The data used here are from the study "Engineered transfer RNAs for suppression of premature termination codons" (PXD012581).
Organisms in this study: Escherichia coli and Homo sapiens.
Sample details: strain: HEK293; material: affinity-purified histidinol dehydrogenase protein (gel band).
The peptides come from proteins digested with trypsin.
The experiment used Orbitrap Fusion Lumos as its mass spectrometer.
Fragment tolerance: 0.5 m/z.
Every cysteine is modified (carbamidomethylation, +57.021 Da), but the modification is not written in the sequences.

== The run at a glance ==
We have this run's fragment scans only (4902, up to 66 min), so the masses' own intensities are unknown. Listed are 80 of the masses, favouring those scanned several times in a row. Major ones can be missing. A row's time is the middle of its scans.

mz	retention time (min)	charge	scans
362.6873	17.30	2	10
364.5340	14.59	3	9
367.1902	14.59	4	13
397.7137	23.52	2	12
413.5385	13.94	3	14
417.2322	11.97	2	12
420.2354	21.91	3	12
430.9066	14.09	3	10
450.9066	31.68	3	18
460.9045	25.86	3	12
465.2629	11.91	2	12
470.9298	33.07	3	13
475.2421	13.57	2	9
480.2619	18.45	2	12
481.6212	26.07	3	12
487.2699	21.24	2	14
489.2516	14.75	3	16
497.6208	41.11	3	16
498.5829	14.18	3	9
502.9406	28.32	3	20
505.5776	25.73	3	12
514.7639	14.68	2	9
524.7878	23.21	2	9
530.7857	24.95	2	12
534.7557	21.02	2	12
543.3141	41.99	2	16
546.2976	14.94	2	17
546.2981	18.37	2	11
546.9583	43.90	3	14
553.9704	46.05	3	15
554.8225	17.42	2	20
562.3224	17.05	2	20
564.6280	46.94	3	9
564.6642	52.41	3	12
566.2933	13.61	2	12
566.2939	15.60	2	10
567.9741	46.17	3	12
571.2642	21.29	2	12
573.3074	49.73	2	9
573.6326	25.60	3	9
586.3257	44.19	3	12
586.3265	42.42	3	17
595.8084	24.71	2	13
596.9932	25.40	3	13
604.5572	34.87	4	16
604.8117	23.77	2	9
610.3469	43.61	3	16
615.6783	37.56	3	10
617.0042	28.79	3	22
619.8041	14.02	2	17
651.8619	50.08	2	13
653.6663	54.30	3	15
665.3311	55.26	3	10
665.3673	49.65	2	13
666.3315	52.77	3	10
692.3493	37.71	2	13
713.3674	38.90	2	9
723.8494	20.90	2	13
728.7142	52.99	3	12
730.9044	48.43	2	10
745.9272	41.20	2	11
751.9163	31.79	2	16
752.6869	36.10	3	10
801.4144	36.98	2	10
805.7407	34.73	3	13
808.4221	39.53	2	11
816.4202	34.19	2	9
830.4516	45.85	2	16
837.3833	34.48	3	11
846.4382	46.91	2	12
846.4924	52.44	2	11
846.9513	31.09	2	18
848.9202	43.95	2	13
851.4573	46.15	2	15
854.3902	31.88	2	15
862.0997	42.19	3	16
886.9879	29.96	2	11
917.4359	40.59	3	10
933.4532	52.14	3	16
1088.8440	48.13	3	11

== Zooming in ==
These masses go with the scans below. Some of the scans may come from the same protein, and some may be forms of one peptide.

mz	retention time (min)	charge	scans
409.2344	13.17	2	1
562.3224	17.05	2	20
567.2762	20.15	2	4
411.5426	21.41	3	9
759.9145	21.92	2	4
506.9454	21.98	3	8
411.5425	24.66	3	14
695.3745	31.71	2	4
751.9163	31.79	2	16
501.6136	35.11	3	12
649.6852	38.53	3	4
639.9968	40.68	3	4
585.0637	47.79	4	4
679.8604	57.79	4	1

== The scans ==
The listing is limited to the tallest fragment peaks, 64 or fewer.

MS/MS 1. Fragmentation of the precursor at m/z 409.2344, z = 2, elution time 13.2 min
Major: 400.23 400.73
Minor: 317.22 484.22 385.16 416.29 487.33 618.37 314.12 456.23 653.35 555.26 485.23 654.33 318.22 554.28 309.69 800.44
Fragment annotation: y3 +AVK (317.22), y4 +V (416.29), y5 +A (487.33), y6 +M (618.37), b3-NH3 (314.12), b4-NH3 (385.16), b5-NH3 (484.22), precursor-H2O 2+ (400.23), b5-NH3 iso1 (485.23)
Potential peptides: {"QAMAVAVK": "very high"}
Source protein: Histidinol dehydrogenase (hisD, P06988, Escherichia coli)

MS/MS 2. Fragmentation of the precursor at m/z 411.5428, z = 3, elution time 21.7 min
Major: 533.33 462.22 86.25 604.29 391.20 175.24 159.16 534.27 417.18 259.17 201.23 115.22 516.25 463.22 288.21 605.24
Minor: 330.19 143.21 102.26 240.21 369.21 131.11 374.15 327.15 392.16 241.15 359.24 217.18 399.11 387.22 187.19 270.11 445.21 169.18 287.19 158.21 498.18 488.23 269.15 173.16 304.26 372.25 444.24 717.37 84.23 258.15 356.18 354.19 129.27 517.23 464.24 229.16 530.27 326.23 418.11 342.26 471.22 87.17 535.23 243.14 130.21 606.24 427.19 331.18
Fragment annotation: y1 +R (175.24), y2 +E (304.26), y3 +S (391.20), y4 +A (462.22), y5 +A (533.33), y6 +A (604.29), y7 +I (717.37), b2 +VS (187.19), b3 +A (258.15), b4 +E (387.22), b5 +E (516.25), y2-NH3 (287.19), y3-NH3 (374.15), y4-H2O (444.24), y4-NH3 (445.21), b4-H2O (369.21), a2 (159.16), y7 2+ or a4 (359.24), y9 2+ or a5 (488.23), Imm-L/I (86.25), y3 iso1 (392.16), y4 iso1 (463.22), b5 iso1 (517.23), y5 iso1 (534.27), y6 iso1 (605.24)
Potential peptides: {"VSAEEIAAASER": "very high"}
Source protein: Histidinol dehydrogenase (hisD, P06988, Escherichia coli)

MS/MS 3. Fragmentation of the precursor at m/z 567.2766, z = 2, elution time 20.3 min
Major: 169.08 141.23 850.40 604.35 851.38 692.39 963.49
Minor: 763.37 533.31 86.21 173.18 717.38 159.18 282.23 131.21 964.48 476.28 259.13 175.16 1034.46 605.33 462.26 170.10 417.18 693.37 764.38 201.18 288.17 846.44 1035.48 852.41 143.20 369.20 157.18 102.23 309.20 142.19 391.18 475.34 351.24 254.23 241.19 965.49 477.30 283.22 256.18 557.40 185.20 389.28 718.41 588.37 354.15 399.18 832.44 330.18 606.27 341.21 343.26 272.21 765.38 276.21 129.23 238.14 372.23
Compared with scan 2, the neutral mass is about 99.07 Da lighter. Recurring here: scan 2's y1, y3, y4, y5, y6 and y7. Moved by the same mass: scan 2's b3 to 159.18 (b2 here), b4 to 288.17 (b3 here), b5 to 417.18 (b4 here).
Fragment annotation: y1 +R (175.16), y3 +SE (391.18), y4 +A (462.26), y5 +A (533.31), y6 +A (604.35), y7 +I (717.38), y8 +E (846.44), b2 +SA (159.18), b3 +E (288.17), b4 +E (417.18), y1-H2O (157.18), b2-H2O (141.23), b4-H2O (399.18), a2 (131.21), a4 (389.28), Imm-L/I (86.21), y6 iso1 (605.33), y7 iso1 (718.41)
Potential peptides: {"SAEEIAAASER": "very high"}
Source protein: Histidinol dehydrogenase (hisD, P06988, Escherichia coli)

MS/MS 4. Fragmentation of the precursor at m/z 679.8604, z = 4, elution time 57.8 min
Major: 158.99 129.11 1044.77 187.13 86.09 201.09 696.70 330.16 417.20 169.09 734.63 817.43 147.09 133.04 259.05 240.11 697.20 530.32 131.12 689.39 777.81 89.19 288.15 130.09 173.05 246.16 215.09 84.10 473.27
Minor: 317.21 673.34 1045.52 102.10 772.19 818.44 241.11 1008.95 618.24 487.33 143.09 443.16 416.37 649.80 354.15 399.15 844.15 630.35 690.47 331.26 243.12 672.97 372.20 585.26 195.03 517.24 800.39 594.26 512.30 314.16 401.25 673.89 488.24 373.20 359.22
Against scan 1, this peptide measures about 1898.96 Da heavier. Recurring here: scan 1's y3, y4, y5 and y6.
Fragment annotation: y1 +K (147.09), y2 +V (246.16), y3 +A (317.21), y4 +V (416.37), y5 +A (487.33), y6 +M (618.24), y7 +A (689.39), y8 +Q (817.43), y9 2+ +K (473.27), y19 2+ (1008.95), y19 3+ (673.34), y20 2+ +A (1044.77), y20 3+ (696.70), y21 3+ +I (734.63), b2 +VS (187.13), y1-H2O (129.11), y4-NH3 (399.15), y8-NH3 (800.39), b2-H2O (169.09), b3-H2O (240.11), a4 (359.22), a2 or y3 2+ (158.99), Imm-L/I (86.09), y7 iso1 (690.47), y8 iso1 (818.44)
Potential peptides: {"VSAEEIAAASERLSDELKQAMAVAVK": "very high"}
Source protein: Histidinol dehydrogenase (hisD, P06988, Escherichia coli)

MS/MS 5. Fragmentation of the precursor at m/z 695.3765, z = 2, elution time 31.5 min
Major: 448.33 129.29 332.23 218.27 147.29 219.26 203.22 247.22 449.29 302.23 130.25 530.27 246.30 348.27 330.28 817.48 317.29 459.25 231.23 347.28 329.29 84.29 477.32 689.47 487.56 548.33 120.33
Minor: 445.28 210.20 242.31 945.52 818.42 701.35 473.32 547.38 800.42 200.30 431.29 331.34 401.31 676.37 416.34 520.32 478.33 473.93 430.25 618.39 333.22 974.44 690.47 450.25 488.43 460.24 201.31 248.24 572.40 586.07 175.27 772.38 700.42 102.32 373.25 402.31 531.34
Relative to scan 1, this peptide measures about 572.28 Da heavier. Shared peaks include that scan's y3, y4, y5 and y6.
Fragment annotation: y1 +K (147.29), y2 +V (246.30), y3 +A (317.29), y4 +V (416.34), y5 +A (487.56), y6 +M (618.39), y7 +A (689.47), y8 +Q (817.48), y9 +K (945.52), y10 2+ +L (530.27), b2 +SD (203.22), b3 +E (332.23), b4 +L (445.28), b6 +KQ (701.35), b7 +A (772.38), b9 +MA (974.44), y1-H2O (129.29), a2 (175.27), y7 iso1 (690.47), y8 iso1 (818.42)
Potential peptides: {"SDELKQAMAVAVK": "very high"}
Source protein: Histidinol dehydrogenase (hisD, P06988, Escherichia coli)

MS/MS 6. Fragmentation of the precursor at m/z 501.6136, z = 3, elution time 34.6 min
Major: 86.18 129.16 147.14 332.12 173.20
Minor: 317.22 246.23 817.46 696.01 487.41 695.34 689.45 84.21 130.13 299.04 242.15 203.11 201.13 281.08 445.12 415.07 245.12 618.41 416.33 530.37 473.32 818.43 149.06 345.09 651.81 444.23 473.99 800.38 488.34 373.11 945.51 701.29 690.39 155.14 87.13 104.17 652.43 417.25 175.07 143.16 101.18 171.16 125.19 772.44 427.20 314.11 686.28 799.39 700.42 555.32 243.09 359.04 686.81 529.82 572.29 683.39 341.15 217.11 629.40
Against scan 5, the neutral mass is about 113.08 Da heavier. The peaks in common include that scan's y3, y4, y5, y6, y7, y8, y9 and y10 2+. Shifted by that mass: that scan's b3 to 445.12 (b4 here).
Fragment annotation: y1 +K (147.14), y2 +V (246.23), y3 +A (317.22), y4 +V (416.33), y5 +A (487.41), y6 +M (618.41), y7 +A (689.45), y8 +Q (817.46), y9 +K (945.51), y9 2+ (473.32), y10 2+ +L (529.82), y12 2+ +DE (651.81), y13 2+ +S (695.34), b2 +LS (201.13), b4 +DE (445.12), b12 2+ (629.40), y1-H2O (129.16), b4-H2O (427.20), a2 (173.20), Imm-L/I (86.18), Imm-M (104.17), y5 iso1 (488.34), y7 iso1 (690.39), y8 iso1 (818.43)
Potential peptides: {"LSDELKQAMAVAVK": "very high"}
Source protein: Histidinol dehydrogenase (hisD, P06988, Escherichia coli)

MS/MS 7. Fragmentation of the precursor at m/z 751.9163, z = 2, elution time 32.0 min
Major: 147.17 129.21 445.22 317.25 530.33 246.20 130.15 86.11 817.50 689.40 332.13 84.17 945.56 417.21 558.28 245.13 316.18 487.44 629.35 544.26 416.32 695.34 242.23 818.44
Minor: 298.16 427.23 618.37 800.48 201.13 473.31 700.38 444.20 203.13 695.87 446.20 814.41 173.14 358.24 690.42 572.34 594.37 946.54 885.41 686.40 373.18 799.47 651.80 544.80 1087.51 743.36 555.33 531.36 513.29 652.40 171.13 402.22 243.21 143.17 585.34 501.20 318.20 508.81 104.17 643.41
The same neutral mass as scan 6, in a different charge state, but 3 min earlier. The peaks in common include that scan's y3, y4, y5, y6, y7, y8, y9 and y9 2+.
Fragment annotation: y1 +K (147.17), y2 +V (246.20), y3 +A (317.25), y4 +V (416.32), y5 +A (487.44), y6 +M (618.37), y7 +A (689.40), y8 +Q (817.50), y9 +K (945.56), y9 2+ (473.31), b2 +LS (201.13), b3 +D (316.18), b4 +E (445.22), b5 +L (558.28), b6 +K (686.40), b7 +Q (814.41), b8 +A (885.41), b10 +MA (1087.51), y1-H2O (129.21), y8-NH3 (800.48), b3-H2O (298.16), b4-H2O (427.23), a2 (173.14), a4 (417.21), Imm-M (104.17), b4 iso1 (446.20), y7 iso1 (690.42), y8 iso1 (818.44), y9 iso1 (946.54)
Potential peptides: {"LSDELKQAMAVAVK": "very high"}
Source protein: Histidinol dehydrogenase (hisD, P06988, Escherichia coli)

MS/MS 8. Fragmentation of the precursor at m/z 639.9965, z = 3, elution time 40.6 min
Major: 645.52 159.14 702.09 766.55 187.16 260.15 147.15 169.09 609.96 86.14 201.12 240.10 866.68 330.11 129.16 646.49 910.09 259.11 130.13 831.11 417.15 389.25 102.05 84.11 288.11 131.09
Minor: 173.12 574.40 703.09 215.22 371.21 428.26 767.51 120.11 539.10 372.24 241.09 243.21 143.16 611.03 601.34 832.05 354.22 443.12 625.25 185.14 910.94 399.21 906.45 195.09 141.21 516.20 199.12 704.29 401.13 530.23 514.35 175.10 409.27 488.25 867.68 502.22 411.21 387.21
Compared with scan 2, this peptide measures about 685.36 Da heavier. Recurring here: that scan's b2, b4 and b5.
Fragment annotation: y1 +K (147.15), y2 +L (260.15), y3 +E (389.25), y9 2+ (539.10), y10 2+ +A (574.40), y11 2+ +A (609.96), y12 2+ +A (645.52), y13 2+ +I (702.09), y14 2+ +E (766.55), y15 2+ +E (831.11), y16 2+ +A (866.68), y17 2+ +S (910.09), b2 +VS (187.16), b4 +AE (387.21), b5 +E (516.20), y1-H2O (129.16), y2-NH3 (243.21), y3-H2O (371.21), b2-H2O (169.09), b3-H2O (240.10), a2 (159.14), a5 (488.25), Imm-L/I (86.14)
Potential peptides: {"VSAEEIAAASERLSDELK": "very high"}
Source protein: Histidinol dehydrogenase (hisD, P06988, Escherichia coli)

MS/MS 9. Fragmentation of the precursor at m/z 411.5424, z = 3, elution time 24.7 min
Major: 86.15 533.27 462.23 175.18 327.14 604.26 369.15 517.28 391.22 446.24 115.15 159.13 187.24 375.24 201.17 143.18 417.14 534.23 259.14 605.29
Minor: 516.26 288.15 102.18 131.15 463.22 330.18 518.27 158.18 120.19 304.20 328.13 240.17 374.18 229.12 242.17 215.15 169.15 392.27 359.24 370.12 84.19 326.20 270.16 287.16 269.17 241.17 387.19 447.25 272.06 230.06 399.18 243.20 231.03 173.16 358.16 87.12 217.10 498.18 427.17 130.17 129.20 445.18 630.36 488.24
Same precursor as scan 2, but 3 min later. Shared peaks include that scan's b4, b5, y1, y2, y3, y4, y5 and y6.
Fragment annotation: y1 +R (175.18), y2 +E (304.20), y3 +S (391.22), y4 +A (462.23), y5 +A (533.27), y6 +A (604.26), b4 (387.19), b5 +E (516.26), y2-NH3 (287.16), y3-NH3 (374.18), y4-NH3 (445.18), b2-H2O (169.15), b3-H2O (240.17), a2 (159.13), y7 2+ or a4 (359.24), Imm-L/I (86.15), y3 iso1 (392.27), y4 iso1 (463.22), y5 iso1 (534.23), y6 iso1 (605.29)
Potential peptides: {"VSAEEIAAASER": "very high"}
Source protein: Histidinol dehydrogenase (hisD, P06988, Escherichia coli)

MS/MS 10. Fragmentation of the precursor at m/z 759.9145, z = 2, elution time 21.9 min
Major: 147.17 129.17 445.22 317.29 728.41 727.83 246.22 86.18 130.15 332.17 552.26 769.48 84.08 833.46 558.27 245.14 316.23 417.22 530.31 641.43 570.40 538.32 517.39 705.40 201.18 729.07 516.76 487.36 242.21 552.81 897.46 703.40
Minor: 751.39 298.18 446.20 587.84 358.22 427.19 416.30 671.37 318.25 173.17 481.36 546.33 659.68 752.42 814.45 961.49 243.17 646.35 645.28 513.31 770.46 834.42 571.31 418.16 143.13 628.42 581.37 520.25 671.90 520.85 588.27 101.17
Compared with scan 6, this peptide measures about 16.00 Da heavier. Shared peaks include that scan's b2, b4, y1, y2, y3, y4 and y5. Shifted by that mass, divided by the ion's charge: scan 6's y7 to 705.40, y8 to 833.46, y9 to 961.49, y9 2+ to 481.36, y13 2+ to 703.40.
Fragment annotation: y1 +K (147.17), y2 +V (246.22), y3 +A (317.29), y4 +V (416.30), y5 +A (487.36), y7 +AM[+15.9949] (705.40), y8 +Q (833.46), y9 +K (961.49), y9 2+ (481.36), y13 2+ (703.40), b2 +LS (201.18), b3 +D (316.23), b4 +E (445.22), b5 +L (558.27), b7 +KQ (814.45), b10 2+ +AM[+15.9949]A (552.26), y1-H2O (129.17), b3-H2O (298.18), b4-H2O (427.19), a2 (173.17), a5 (530.31), a4 or y8 2+ (417.22), b4 iso1 (446.20), y8 iso1 (834.42)
Potential peptides: {"LSDELKQAM[+15.9949]AVAVK": "very high"}
Source protein: Histidinol dehydrogenase (hisD, P06988, Escherichia coli)

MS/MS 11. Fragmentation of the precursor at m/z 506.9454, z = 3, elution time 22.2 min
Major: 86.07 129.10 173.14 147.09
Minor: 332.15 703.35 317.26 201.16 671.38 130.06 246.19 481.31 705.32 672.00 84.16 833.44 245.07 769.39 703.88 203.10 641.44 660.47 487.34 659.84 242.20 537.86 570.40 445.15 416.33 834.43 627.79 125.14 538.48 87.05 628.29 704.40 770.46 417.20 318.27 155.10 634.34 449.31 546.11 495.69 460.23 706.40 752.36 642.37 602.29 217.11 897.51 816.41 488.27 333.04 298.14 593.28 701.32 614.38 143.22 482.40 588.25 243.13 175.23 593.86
Same neutral mass as scan 10, in a different charge state and at about the same time. Shared peaks include scan 10's y2, y3, y4, y5, y7, y8, y9 2+ and y13 2+.
Fragment annotation: y1 +K (147.09), y2 +V (246.19), y3 +A (317.26), y4 +V (416.33), y5 +A (487.34), y6 +M[+15.9949] (634.34), y7 +A (705.32), y8 +Q (833.44), y9 2+ +K (481.31), y10 2+ +L (537.86), y12 2+ +DE (659.84), y13 2+ +S (703.35), b2 +LS (201.16), b4 +DE (445.15), y1-H2O (129.10), y8-NH3 (816.41), b3-H2O (298.14), a2 (173.14), Imm-L/I (86.07), y5 iso1 (488.27), y7 iso1 (706.40), y8 iso1 (834.43)
Potential peptides: {"LSDELKQAM[+15.9949]AVAVK": "very high"}
Source protein: Histidinol dehydrogenase (hisD, P06988, Escherichia coli)

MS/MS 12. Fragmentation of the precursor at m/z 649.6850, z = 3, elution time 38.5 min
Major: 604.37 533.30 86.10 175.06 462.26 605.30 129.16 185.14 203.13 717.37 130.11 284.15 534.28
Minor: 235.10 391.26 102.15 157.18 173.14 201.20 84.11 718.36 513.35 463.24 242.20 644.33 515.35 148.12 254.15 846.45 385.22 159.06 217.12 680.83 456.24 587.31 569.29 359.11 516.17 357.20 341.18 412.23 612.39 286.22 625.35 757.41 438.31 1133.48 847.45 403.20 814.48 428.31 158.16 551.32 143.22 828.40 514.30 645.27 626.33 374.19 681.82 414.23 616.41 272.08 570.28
Relative to scan 2, the neutral mass is about 714.43 Da heavier. Recurring here: that scan's y1, y3, y4, y5, y6 and y7.
Fragment annotation: y1 +R (175.06), y3 +SE (391.26), y4 +A (462.26), y5 +A (533.30), y6 +A (604.37), y7 +I (717.37), y8 +E (846.45), y11 +SAE (1133.48), y13 2+ +KV (680.83), b2 +TT (203.13), b2 2+ (102.15), b4 +VT (403.20), b8 (814.48), b11 2+ +SAE (551.32), y1-H2O (157.18), y2-H2O (286.22), y3-NH3 (374.19), y8-H2O (828.40), b2-H2O (185.14), b3-H2O (284.15), b4-H2O (385.22), b5-H2O (456.24), b6-H2O (569.29), Imm-L/I (86.10), y4 iso1 (463.24), y5 iso1 (534.28), y6 iso1 (605.30), y7 iso1 (718.36), y8 iso1 (847.45)
Potential peptides: {"TTVTALKVSAEEIAAASER": "very high"}
Source protein: Histidinol dehydrogenase (hisD, P06988, Escherichia coli)

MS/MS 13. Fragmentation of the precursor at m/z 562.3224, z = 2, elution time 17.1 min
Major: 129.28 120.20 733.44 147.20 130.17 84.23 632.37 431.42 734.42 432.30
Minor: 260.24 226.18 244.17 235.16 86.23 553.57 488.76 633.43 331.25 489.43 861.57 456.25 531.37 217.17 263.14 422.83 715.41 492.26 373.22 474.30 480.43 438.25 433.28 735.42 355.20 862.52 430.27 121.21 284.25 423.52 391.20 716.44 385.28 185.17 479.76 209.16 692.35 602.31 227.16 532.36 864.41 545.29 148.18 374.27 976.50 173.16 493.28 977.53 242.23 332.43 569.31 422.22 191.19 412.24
Fragment annotation: y1 +K (147.20), y2 +L (260.24), y3 +A (331.25), y4 +T (432.30), y5 +V (531.37), y6 +T (632.37), y7 +T (733.44), y8 +K (861.57), y8 2+ (431.42), y9 +D (976.50), y9 2+ (488.76), b2 +FD (263.14), b3 +K (391.20), b4 +T (492.26), b6 +TV (692.35), b8 +TA (864.41), b9 +L (977.53), y2-H2O (242.23), y7-H2O (715.41), b3-H2O (373.22), b4-H2O (474.30), a2 (235.16), precursor-H2O 2+ (553.57), Imm-L/I (86.23), y4 iso1 (433.28), b4 iso1 (493.28), y5 iso1 (532.36), y6 iso1 (633.43), y7 iso1 (734.42), y8 iso1 (862.52)
Potential peptides: {"FDKTTVTALK": "very high"}
Source protein: Histidinol dehydrogenase (hisD, P06988, Escherichia coli)

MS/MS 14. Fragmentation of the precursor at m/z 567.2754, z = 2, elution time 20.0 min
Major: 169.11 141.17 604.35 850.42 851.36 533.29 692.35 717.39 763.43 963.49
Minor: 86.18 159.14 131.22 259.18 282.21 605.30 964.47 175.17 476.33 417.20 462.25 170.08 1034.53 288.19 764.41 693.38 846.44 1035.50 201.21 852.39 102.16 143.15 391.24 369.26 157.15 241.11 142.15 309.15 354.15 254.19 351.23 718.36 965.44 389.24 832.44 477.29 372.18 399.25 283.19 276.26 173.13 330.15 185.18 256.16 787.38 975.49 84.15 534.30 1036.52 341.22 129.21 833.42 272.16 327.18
The same precursor as scan 3 and at about the same time. Shared peaks include that scan's b4, y1, y3, y4, y5, y6, y7 and y8.
Fragment annotation: y1 +R (175.17), y3 +SE (391.24), y4 +A (462.25), y5 +A (533.29), y6 +A (604.35), y7 +I (717.39), y8 +E (846.44), y9 +E (975.49), b2 +SA (159.14), b3 +E (288.19), b4 +E (417.20), y1-H2O (157.15), b2-H2O (141.17), b4-H2O (399.25), a2 (131.22), a4 (389.24), Imm-L/I (86.18), y5 iso1 (534.30), y6 iso1 (605.30), y7 iso1 (718.36)
Potential peptides: {"SAEEIAAASER": "very high"}
Source protein: Histidinol dehydrogenase (hisD, P06988, Escherichia coli)

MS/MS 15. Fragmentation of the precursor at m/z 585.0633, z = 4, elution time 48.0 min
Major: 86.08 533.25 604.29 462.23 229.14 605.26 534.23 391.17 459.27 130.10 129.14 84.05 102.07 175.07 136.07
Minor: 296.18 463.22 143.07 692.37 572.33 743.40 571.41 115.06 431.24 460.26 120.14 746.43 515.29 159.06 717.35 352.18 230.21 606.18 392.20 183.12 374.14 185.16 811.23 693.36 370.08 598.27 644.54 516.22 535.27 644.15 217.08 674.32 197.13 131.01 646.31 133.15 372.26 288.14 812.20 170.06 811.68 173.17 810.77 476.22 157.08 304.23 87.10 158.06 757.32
Relative to scan 12, this peptide measures about 390.19 Da heavier. The peaks in common include that scan's y1, y4, y5, y6 and y7. Moved by the same mass, divided by the ion's charge: scan 12's b11 2+ to 746.43 (b14 2+ here).
Fragment annotation: y1 +R (175.07), y2 +E (304.23), y4 +AS (462.23), y5 +A (533.25), y6 +A (604.29), y7 +I (717.35), b6 (692.37), b12 2+ (646.31), b12 3+ (431.24), b14 2+ +AE (746.43), y1-H2O (157.08), y5-H2O (515.29), b6-H2O (674.32), y3 or b3 (391.17), Imm-L/I (86.08), Imm-F (120.14), y4 iso1 (463.22), y5 iso1 (534.23), y6 iso1 (605.26), b6 iso1 (693.36)
Potential peptides: {"FDKTTVTALKVSAEEIAAASER": "very high"}
Source protein: Histidinol dehydrogenase (hisD, P06988, Escherichia coli)

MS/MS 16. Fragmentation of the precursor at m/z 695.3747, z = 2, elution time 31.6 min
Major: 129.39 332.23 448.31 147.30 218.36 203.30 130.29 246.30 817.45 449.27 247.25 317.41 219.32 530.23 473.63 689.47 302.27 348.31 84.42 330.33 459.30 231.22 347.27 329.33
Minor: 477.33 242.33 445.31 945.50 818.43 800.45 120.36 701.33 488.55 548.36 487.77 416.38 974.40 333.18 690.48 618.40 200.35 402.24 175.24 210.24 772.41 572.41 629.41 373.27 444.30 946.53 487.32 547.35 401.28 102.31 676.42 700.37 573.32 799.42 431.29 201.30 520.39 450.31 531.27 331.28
Same precursor as scan 5 and at about the same time. The peaks in common include scan 5's y3, y4, y5, y6, y7, y8, y9 and y10 2+.
Fragment annotation: y1 +K (147.30), y2 +V (246.30), y3 +A (317.41), y4 +V (416.38), y5 +A (487.32), y6 +M (618.40), y7 +A (689.47), y8 +Q (817.45), y9 +K (945.50), y9 2+ (473.63), y10 2+ +L (530.23), b2 +SD (203.30), b3 +E (332.23), b4 +L (445.31), b6 +KQ (701.33), b7 +A (772.41), b9 +MA (974.40), a2 (175.24), y7 iso1 (690.48), y8 iso1 (818.43), y9 iso1 (946.53)
Potential peptides: {"SDELKQAMAVAVK": "very high"}
Source protein: Histidinol dehydrogenase (hisD, P06988, Escherichia coli)

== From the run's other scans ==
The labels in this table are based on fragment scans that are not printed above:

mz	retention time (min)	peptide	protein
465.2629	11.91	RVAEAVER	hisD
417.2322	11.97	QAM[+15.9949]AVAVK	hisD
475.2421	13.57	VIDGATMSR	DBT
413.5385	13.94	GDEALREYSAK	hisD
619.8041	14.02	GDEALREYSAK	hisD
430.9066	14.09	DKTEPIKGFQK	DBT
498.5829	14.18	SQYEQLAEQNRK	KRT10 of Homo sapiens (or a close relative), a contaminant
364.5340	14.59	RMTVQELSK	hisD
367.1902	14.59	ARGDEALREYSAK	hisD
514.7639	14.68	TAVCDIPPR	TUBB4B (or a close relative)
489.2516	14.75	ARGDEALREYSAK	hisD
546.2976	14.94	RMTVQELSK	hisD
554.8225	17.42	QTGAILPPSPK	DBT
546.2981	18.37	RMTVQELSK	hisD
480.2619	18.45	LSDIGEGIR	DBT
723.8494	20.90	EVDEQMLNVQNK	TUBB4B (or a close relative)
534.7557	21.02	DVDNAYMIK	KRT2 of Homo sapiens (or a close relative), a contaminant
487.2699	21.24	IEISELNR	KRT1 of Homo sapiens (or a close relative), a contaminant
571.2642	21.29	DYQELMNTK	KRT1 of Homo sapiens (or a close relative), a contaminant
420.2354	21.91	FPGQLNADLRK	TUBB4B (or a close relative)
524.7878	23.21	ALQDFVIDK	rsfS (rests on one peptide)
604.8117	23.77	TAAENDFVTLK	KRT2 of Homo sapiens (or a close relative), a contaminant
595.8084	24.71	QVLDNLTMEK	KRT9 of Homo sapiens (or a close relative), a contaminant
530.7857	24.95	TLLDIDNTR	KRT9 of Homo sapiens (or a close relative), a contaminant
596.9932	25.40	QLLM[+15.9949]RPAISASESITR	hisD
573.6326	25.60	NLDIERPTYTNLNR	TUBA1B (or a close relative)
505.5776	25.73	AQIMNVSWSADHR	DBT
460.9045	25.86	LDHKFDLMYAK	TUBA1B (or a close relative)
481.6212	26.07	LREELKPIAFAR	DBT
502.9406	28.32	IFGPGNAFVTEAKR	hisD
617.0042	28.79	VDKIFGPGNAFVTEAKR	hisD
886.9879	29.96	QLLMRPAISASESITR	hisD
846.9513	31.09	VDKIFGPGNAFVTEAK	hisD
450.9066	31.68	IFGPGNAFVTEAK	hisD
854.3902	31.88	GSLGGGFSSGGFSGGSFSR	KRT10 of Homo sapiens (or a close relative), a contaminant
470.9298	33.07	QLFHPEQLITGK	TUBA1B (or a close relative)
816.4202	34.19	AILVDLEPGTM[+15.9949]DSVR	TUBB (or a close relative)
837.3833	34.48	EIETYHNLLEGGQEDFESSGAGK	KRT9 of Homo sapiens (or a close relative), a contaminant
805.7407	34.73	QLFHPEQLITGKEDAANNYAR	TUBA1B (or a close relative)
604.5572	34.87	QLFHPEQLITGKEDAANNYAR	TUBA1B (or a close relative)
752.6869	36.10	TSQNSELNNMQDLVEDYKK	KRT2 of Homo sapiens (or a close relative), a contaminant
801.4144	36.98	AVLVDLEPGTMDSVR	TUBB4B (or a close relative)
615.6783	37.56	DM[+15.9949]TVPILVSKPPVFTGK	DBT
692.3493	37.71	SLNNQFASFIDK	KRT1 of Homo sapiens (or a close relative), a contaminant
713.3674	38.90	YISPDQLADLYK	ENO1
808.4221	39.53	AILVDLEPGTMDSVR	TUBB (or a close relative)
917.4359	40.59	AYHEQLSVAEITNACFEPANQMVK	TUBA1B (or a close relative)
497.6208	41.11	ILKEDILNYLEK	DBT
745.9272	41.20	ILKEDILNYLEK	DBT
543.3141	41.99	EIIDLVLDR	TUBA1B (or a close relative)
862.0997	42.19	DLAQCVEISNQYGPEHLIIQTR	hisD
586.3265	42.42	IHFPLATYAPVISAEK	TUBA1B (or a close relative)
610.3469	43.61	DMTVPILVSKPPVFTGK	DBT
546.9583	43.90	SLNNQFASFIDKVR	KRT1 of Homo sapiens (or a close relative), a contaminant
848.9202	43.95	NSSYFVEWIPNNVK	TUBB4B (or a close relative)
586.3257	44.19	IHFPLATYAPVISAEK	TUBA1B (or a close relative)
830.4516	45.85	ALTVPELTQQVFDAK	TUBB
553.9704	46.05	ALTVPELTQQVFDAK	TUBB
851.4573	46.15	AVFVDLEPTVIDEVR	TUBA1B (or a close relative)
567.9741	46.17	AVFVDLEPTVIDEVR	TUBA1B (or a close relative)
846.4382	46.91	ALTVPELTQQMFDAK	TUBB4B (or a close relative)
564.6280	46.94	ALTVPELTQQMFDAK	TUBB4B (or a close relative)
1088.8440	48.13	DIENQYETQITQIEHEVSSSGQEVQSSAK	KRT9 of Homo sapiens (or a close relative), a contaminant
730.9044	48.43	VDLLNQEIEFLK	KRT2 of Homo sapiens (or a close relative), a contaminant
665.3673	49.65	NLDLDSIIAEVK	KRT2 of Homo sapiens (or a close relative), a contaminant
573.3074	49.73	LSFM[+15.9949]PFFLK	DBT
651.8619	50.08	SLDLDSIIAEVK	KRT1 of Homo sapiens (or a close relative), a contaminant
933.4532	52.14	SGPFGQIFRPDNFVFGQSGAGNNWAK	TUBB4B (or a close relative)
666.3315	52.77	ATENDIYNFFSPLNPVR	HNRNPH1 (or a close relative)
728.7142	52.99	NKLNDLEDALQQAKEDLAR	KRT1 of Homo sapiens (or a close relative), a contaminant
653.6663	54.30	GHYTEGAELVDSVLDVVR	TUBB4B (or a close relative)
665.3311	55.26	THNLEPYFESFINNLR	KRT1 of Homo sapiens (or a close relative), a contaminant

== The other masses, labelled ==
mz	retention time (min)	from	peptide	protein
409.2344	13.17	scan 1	QAMAVAVK	hisD
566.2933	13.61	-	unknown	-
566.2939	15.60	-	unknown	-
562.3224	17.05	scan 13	FDKTTVTALK	hisD
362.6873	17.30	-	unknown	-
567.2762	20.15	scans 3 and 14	SAEEIAAASER	hisD
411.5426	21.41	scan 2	VSAEEIAAASER	hisD
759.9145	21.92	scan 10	LSDELKQAM[+15.9949]AVAVK	hisD
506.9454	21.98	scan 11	LSDELKQAM[+15.9949]AVAVK	hisD
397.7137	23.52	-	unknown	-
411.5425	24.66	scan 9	VSAEEIAAASER	hisD
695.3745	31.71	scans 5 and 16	SDELKQAMAVAVK	hisD
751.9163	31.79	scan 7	LSDELKQAMAVAVK	hisD
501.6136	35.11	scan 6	LSDELKQAMAVAVK	hisD
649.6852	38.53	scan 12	TTVTALKVSAEEIAAASER	hisD
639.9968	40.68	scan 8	VSAEEIAAASERLSDELK	hisD
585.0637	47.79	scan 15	FDKTTVTALKVSAEEIAAASER	hisD
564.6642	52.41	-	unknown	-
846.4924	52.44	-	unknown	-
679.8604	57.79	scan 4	VSAEEIAAASERLSDELKQAMAVAVK	hisD

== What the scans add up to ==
- Scans 1, 2, 3, 4, 5, 6, 7, 8, 9, 10, 11, 12, 13, 14, 15 and 16: 10 peptides of Histidinol dehydrogenase (hisD, P06988, Escherichia coli). These scans cover residues 58-93 of its 434 residues.